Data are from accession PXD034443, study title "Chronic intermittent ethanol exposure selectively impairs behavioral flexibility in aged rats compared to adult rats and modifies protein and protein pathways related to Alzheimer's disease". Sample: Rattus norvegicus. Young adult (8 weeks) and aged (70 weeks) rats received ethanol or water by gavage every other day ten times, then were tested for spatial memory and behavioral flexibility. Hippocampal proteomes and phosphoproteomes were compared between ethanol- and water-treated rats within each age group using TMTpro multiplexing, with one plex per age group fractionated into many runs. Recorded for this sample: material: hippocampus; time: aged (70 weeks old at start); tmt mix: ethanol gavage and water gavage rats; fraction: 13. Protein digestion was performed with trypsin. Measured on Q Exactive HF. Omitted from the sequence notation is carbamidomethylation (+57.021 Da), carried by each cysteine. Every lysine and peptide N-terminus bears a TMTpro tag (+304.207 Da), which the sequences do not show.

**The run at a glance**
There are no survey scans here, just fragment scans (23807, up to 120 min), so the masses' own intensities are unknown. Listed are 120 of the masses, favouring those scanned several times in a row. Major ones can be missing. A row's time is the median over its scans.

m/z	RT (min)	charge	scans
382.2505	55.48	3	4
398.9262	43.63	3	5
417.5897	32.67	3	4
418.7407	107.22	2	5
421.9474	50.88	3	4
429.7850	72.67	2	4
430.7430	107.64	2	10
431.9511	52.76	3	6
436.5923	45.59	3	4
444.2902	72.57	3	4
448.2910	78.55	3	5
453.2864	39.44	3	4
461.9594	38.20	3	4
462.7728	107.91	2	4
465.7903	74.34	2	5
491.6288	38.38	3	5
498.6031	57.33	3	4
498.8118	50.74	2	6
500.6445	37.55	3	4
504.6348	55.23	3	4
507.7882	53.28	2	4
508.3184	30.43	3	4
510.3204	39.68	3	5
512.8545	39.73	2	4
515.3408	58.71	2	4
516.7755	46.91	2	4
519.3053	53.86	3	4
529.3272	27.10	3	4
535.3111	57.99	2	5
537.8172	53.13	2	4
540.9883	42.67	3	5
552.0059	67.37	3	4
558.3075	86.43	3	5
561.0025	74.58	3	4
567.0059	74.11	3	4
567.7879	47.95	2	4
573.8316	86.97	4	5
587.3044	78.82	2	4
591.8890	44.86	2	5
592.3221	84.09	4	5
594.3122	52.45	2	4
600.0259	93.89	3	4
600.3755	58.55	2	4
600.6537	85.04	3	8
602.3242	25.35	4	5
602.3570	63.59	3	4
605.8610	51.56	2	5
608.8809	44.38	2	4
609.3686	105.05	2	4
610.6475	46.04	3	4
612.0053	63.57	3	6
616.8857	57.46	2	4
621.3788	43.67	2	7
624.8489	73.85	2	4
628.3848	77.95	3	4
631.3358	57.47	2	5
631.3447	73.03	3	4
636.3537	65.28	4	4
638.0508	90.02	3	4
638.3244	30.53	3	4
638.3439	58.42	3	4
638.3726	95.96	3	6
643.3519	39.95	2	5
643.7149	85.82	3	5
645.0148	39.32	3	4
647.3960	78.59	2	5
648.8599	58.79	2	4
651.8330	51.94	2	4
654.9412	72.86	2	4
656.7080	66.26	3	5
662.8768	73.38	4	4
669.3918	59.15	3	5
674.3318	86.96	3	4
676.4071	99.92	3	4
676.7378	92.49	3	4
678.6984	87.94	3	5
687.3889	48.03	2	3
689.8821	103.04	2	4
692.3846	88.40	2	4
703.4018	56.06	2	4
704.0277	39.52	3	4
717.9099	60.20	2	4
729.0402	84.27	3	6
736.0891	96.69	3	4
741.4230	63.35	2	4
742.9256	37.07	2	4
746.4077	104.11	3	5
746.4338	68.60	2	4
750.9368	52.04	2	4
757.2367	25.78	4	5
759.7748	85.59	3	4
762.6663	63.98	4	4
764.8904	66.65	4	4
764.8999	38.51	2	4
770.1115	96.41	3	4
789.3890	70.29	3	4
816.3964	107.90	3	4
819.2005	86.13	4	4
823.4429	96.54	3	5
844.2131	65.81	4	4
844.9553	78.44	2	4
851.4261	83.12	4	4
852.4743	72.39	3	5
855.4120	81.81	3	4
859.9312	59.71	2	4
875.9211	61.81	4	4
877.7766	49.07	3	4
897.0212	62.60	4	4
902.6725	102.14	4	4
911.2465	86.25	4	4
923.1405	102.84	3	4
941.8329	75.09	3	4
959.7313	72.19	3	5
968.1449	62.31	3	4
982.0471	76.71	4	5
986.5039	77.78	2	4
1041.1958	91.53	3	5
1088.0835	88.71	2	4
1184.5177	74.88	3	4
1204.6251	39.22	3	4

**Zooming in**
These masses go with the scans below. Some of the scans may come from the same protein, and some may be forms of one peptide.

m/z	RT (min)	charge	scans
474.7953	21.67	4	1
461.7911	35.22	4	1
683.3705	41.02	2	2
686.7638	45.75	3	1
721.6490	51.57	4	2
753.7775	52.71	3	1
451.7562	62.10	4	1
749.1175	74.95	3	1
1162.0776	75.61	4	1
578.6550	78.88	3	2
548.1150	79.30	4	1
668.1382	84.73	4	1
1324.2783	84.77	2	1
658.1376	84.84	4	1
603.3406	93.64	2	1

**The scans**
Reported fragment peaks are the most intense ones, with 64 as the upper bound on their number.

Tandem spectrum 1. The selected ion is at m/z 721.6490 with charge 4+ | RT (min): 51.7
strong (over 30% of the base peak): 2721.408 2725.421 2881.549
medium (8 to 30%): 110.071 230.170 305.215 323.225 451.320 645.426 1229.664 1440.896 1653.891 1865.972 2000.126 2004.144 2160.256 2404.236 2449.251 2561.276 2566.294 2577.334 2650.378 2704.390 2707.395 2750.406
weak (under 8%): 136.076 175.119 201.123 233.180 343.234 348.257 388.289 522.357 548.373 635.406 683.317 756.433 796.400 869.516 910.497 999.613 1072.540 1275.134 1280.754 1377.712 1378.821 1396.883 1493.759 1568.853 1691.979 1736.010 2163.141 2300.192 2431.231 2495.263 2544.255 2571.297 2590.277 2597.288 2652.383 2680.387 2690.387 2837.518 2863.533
Shortlist:
- MQRPSLPDLSRPNTTSGTGMK via the M+1 peak (50%)
Fragment ions: 305.22 intact tag, 451.32 y1, 1229.66 b8, 1568.85 b11-NH3, 1653.89 y13, 1865.97 y15, 2163.14 y18

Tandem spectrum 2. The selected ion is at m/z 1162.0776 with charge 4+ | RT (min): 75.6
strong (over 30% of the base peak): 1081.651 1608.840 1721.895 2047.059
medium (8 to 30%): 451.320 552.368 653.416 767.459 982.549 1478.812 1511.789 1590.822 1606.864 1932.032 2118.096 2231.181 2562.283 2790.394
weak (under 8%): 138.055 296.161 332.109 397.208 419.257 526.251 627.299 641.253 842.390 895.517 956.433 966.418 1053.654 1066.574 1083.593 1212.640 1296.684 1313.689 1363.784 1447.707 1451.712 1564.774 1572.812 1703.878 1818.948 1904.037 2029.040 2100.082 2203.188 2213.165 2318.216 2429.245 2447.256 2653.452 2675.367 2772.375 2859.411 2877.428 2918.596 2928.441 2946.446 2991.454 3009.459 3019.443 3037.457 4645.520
Shortlist:
- NTEKPGQDQDPIDALSEDLDSCPPTTETSQNTTK (99%)
Fragment ions: 296.16 internal-PPT, 332.11 internal-SED, 397.21 internal-PIDA, 419.26 b1, 451.32 y1, 526.25 internal-PPTTE, 552.37 y2, 627.30 internal-PPTTET, 641.25 internal-PGQDQD, 653.42 y3, 767.46 y4, 895.52 y5, 982.55 y6, 1053.65 a4, 1066.57 y7-NH3, 1081.65 b4, 1083.59 y7, 1212.64 y8, 1313.69 y9, 1363.78 b7, 1478.81 b8, 1511.79 y11, 1590.82 y12-H2O, 1606.86 b9, 1608.84 y12, 1703.88 b10-H2O, 1721.90 b10, 1818.95 b11, 1904.04 a12, 1932.03 b12, 2029.04 b13-H2O, 2047.06 b13, 2100.08 b14-H2O, 2118.10 b14, 2203.19 a15, 2213.17 b15-H2O, 2231.18 b15, 2318.22 b16, 2429.25 b17-H2O, 2447.26 b17, 2562.28 b18, 2675.37 b19, 2772.38 b20-H2O, 2790.39 b20, 2859.41 b21-H2O, 2877.43 b21, 3009.46 a22, 3019.44 b22-H2O, 3037.46 b22

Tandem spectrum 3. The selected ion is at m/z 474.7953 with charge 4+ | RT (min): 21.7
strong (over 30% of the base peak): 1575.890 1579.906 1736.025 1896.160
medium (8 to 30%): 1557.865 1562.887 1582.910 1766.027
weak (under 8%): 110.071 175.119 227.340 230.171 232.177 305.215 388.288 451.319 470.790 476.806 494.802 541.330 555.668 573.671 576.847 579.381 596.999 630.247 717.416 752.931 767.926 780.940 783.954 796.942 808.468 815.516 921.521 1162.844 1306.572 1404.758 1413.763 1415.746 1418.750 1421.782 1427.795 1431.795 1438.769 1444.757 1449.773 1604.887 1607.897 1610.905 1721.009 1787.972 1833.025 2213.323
Shortlist:
- SKQEAHKR (65%)
Fragment ions: 110.07 imm. H, 175.12 y1, 305.22 intact tag, 476.81 b3++, 541.33 b4++, 576.85 b5++, 815.52 y4, 1896.16 parent

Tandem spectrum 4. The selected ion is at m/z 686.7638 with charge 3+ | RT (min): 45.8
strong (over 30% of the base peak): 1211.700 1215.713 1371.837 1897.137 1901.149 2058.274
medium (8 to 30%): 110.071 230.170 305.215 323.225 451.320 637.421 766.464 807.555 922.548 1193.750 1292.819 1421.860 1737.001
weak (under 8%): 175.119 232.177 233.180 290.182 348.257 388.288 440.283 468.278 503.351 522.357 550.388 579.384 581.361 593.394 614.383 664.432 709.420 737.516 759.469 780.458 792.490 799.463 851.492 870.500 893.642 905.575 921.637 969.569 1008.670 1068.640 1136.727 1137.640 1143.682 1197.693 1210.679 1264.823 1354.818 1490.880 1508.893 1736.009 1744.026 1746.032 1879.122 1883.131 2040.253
Shortlist:
- KAISQGVESVK (99%)
Fragment ions: 305.22 intact tag, 451.32 y1, 550.39 y2, 637.42 y3, 737.52 b1, 766.46 y4, 893.64 a3, 921.64 b3, 922.55 y6, 1008.67 b4, 1136.73 b5, 1137.64 y8, 1193.75 b6, 1264.82 a7, 1292.82 b7, 1421.86 b8, 1490.88 b9-H2O, 1508.89 b9, 2058.27 parent

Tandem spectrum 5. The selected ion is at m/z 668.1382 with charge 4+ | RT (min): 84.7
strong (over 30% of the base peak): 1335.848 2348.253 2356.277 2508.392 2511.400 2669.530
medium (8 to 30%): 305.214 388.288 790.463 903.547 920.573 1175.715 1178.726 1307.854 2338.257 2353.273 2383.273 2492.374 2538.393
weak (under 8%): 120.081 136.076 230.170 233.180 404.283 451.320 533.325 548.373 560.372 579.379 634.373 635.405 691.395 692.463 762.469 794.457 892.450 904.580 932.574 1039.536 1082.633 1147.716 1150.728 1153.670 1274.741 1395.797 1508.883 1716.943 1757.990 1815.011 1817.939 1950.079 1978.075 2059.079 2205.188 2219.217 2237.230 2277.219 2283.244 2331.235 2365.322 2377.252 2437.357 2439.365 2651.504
Shortlist: none found

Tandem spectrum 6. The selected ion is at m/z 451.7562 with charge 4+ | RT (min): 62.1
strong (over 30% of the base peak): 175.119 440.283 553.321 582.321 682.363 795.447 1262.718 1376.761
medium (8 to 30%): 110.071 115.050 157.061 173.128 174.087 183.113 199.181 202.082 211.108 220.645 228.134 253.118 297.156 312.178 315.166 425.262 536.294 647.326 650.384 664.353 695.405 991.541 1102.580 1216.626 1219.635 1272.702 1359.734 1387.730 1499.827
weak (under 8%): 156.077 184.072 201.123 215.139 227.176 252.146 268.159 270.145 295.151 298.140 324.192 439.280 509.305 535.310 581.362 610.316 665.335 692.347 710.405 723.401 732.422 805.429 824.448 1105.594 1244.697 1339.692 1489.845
Shortlist:
- NSLINYLEQIHR (99%)
Fragment ions: 110.07 imm. H, 175.12 y1, 295.15 y2-NH3, 312.18 y2, 425.26 y3, 535.31 y4-H2O, 536.29 y4-NH3, 553.32 y4, 664.35 y5-H2O, 665.34 y5-NH3, 682.36 y5, 795.45 y6

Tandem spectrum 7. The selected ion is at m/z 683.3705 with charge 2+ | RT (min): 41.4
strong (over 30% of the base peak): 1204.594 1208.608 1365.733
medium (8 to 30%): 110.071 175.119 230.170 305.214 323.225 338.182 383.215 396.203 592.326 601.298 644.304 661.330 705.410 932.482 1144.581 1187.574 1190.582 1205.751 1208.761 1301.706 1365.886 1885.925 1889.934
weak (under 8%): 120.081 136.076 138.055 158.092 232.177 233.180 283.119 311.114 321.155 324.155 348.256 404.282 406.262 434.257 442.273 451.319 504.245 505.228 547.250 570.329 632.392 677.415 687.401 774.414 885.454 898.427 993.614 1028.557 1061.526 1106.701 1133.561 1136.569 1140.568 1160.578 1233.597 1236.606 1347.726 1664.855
Shortlist:
- EGTIPPEYR (99%)
Fragment ions: 136.08 imm. Y, 158.09 y1-NH3, 175.12 y1, 305.21 intact tag, 321.16 y2-NH3, 324.16 internal-PPE, 338.18 y2, 406.26 a1, 434.26 b1, 547.25 y4-NH3, 592.33 b3, 644.30 y5-NH3, 661.33 y5, 677.42 a4, 687.40 b4-H2O, 705.41 b4, 774.41 y6, 932.48 y8, 1028.56 b7, 1365.73 parent

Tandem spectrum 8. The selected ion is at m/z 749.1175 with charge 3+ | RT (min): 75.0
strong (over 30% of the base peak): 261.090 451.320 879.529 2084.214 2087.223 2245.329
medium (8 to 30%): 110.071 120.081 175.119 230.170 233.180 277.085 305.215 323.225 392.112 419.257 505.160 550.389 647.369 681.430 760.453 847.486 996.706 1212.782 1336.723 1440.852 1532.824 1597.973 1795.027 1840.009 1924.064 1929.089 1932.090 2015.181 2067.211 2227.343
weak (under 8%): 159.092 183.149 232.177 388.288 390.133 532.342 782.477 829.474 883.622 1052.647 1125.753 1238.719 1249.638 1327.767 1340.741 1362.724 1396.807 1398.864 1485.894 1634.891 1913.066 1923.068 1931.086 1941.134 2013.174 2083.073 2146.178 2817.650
Shortlist:
- NLDLSWSELKK (99%)
Fragment ions: 159.09 imm. W, 305.22 intact tag, 419.26 b1, 451.32 y1, 532.34 b2, 647.37 b3, 760.45 b4, 829.47 b5-H2O, 847.49 b5, 883.62 y2, 996.71 y3, 1125.75 y4, 1212.78 y5, 1249.64 b8, 1362.72 b9, 1398.86 y6, 1485.89 y7, 1795.03 b10, 2245.33 parent

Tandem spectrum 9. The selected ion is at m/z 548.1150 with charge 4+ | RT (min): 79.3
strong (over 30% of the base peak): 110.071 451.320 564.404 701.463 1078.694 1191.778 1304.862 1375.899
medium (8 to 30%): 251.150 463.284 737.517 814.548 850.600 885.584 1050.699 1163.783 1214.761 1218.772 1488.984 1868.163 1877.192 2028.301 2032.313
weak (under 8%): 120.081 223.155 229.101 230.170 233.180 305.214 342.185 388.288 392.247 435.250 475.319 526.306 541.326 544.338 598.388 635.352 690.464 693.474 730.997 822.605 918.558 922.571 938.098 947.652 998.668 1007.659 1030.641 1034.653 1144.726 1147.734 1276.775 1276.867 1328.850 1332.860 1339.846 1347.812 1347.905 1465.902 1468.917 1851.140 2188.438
Shortlist:
- KLPMILALHLK (99%)
Fragment ions: 110.07 imm. H, 223.16 internal-LH-CO, 229.10 internal-PM, 251.15 internal-LH, 305.21 intact tag, 342.19 internal-LPM, 451.32 y1, 526.31 internal-PMILA, 564.40 y2, 701.46 y3, 737.52 b1, 814.55 y4, 822.61 a2, 850.60 b2, 885.58 y5, 947.65 b3, 998.67 y6, 1050.70 a4, 1078.69 b4, 1163.78 a5, 1191.78 b5, 1276.87 a6, 1304.86 b6, 1339.85 y9, 1347.91 a7, 1375.90 b7, 1488.98 b8

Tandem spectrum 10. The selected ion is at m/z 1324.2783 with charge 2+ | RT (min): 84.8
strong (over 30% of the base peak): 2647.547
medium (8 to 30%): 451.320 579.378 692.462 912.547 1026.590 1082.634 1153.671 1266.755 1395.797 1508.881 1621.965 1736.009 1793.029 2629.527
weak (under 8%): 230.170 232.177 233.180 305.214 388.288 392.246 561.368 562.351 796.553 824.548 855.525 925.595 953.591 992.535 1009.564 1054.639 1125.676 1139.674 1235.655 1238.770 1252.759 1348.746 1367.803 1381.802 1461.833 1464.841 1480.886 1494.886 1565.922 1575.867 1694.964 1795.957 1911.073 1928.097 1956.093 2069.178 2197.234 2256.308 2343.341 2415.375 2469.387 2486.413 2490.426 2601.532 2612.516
Shortlist:
- SKEEALELINGYIQK (99%)
Fragment ions: 305.21 intact tag, 392.25 b1, 451.32 y1, 561.37 y2-H2O, 562.35 y2-NH3, 579.38 y2, 692.46 y3, 796.55 a2, 824.55 b2, 855.53 y4, 912.55 y5, 925.60 a3, 953.59 b3, 1009.56 y6-NH3, 1026.59 y6, 1054.64 a4, 1082.63 b4, 1125.68 a5, 1139.67 y7, 1153.67 b5, 1252.76 y8, 1266.76 b6, 1367.80 a7, 1381.80 y9, 1395.80 b7, 1480.89 a8, 1494.89 y10, 1508.88 b8, 1565.92 y11, 1621.97 b9, 1694.96 y12, 1736.01 b10, 1793.03 b11, 1928.10 a12, 1956.09 b12, 2069.18 b13, 2197.23 b14, 2256.31 y14, 2647.55 parent

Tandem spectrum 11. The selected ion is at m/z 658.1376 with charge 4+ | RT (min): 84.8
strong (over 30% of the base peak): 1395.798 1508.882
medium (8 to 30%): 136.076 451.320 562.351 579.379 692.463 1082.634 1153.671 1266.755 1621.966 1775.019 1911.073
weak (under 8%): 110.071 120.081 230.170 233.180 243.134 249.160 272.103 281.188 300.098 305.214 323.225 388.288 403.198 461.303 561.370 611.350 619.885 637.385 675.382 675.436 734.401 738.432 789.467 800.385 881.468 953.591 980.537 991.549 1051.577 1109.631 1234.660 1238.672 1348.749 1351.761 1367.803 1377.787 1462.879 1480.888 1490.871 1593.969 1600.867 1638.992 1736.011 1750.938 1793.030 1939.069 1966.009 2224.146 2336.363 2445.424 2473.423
Shortlist: none found

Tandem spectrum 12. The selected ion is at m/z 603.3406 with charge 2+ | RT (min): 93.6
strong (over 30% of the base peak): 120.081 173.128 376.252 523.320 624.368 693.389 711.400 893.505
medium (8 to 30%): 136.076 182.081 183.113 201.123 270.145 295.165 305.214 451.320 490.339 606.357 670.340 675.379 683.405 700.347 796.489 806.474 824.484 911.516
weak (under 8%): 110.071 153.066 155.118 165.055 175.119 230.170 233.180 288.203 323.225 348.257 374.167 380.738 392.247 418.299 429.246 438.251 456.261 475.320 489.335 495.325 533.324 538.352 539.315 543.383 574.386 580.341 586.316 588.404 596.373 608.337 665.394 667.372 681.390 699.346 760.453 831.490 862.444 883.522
Shortlist:
- AFTSISLY (99%)
Fragment ions: 120.08 imm. F, 136.08 imm. Y, 173.13 internal-SI-CO, 182.08 y1, 183.11 internal-SI-H2O, 201.12 internal-SI, 295.17 y2, 305.21 intact tag, 348.26 a1, 376.25 b1, 495.33 a2, 523.32 b2, 596.37 a3, 606.36 b3-H2O, 624.37 b3, 683.41 a4, 693.39 b4-H2O, 711.40 b4, 796.49 a5, 806.47 b5-H2O, 824.48 b5, 883.52 a6, 893.51 b6-H2O, 911.52 b6

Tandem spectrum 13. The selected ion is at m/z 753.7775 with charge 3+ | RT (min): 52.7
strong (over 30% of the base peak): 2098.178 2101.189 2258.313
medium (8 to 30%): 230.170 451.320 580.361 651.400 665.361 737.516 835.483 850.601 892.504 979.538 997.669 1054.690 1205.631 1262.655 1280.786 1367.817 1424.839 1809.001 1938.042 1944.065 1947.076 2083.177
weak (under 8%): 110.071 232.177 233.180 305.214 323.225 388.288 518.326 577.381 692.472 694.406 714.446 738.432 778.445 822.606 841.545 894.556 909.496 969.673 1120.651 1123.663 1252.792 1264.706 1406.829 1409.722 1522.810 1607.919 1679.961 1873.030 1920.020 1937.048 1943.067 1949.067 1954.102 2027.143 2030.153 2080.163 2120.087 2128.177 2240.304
Shortlist:
- KLFGPESGPSAEK (99%)
Fragment ions: 305.21 intact tag, 451.32 y1, 580.36 y2, 651.40 y3, 737.52 b1, 738.43 y4, 822.61 a2, 835.48 y5, 850.60 b2, 892.50 y6, 969.67 a3, 979.54 y7, 997.67 b3, 1054.69 b4, 1205.63 y9, 1252.79 a6, 1262.66 y10, 1280.79 b6, 1367.82 b7, 1406.83 b8-H2O, 1409.72 y11, 1424.84 b8, 1522.81 y12, 1679.96 b11, 1809.00 b12

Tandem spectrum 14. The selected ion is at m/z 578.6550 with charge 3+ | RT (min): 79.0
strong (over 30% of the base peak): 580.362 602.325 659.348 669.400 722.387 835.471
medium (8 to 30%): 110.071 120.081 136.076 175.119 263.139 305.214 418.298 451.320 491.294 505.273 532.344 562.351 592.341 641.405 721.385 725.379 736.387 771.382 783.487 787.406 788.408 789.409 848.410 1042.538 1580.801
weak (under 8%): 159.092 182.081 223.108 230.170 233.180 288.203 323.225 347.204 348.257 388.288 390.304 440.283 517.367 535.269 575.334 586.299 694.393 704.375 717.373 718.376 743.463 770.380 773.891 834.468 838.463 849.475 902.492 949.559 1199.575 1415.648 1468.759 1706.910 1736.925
Shortlist:
- WTELLQGPSAATR (99%)
Fragment ions: 159.09 imm. W, 175.12 y1, 305.21 intact tag, 347.20 y3, 491.29 b1, 505.27 y5, 592.34 b2, 602.33 y6, 659.35 y7, 721.39 b3, 770.38 y8-NH3, 787.41 y8, 834.47 b4

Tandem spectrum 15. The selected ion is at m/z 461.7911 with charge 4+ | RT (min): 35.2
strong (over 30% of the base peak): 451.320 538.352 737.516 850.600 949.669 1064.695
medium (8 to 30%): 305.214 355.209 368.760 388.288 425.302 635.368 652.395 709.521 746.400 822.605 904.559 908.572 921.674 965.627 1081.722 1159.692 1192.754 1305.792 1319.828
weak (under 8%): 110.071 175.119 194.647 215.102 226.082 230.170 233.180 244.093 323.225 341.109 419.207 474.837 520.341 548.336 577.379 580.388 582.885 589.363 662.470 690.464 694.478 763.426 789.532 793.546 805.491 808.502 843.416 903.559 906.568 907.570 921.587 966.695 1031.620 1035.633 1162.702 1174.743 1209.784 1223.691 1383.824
Shortlist:
- KIVDQNSK (99%)
Fragment ions: 215.10 internal-VD, 244.09 internal-DQ, 305.21 intact tag, 451.32 y1, 520.34 y2-H2O, 538.35 y2, 635.37 y3-NH3, 652.40 y3, 709.52 a1, 737.52 b1, 763.43 y4-NH3, 822.61 a2, 850.60 b2, 921.67 a3, 949.67 b3, 1064.70 b4, 1174.74 b5-H2O, 1192.75 b5

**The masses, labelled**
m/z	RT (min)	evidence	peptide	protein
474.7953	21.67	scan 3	SKQEAHKR (uncertain)	Usp12, if the peptide is right
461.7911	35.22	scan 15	KIVDQNSK	Cpe
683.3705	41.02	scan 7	EGTIPPEYR	Cast
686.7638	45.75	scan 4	KAISQGVESVK	Timm44
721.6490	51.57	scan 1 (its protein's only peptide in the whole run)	MQRPSLPDLSRPNTTSGTGMK via the M+1 peak (uncertain)	Wipf2, if the peptide is right (rests on one peptide)
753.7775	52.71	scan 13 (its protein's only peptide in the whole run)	KLFGPESGPSAEK	Fundc2 (rests on one peptide)
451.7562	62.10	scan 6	NSLINYLEQIHR	Cpe
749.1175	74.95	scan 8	NLDLSWSELKK	Nup160
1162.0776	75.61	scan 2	NTEKPGQDQDPIDALSEDLDSCPPTTETSQNTTK	a variant or close relative of Cast
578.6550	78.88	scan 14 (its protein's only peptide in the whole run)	WTELLQGPSAATR	Stx6 (rests on one peptide)
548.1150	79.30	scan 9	KLPMILALHLK	Usp12 (or a close relative)
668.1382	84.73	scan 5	unlabelled	-
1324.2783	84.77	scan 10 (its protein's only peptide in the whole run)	SKEEALELINGYIQK	Pin1 (rests on one peptide)
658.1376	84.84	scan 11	unlabelled	-
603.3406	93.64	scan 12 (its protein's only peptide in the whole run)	AFTSISLY	Lama4 (rests on one peptide)

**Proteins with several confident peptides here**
- Scans 2 and 7: 2 peptides of Calpastatin (Cast, P27321) or of its close relatives.
- Scans 6 and 15: 2 peptides of Carboxypeptidase E (Cpe, P15087). These scans cover residues 217-224 and 363-374 of its 476 residues.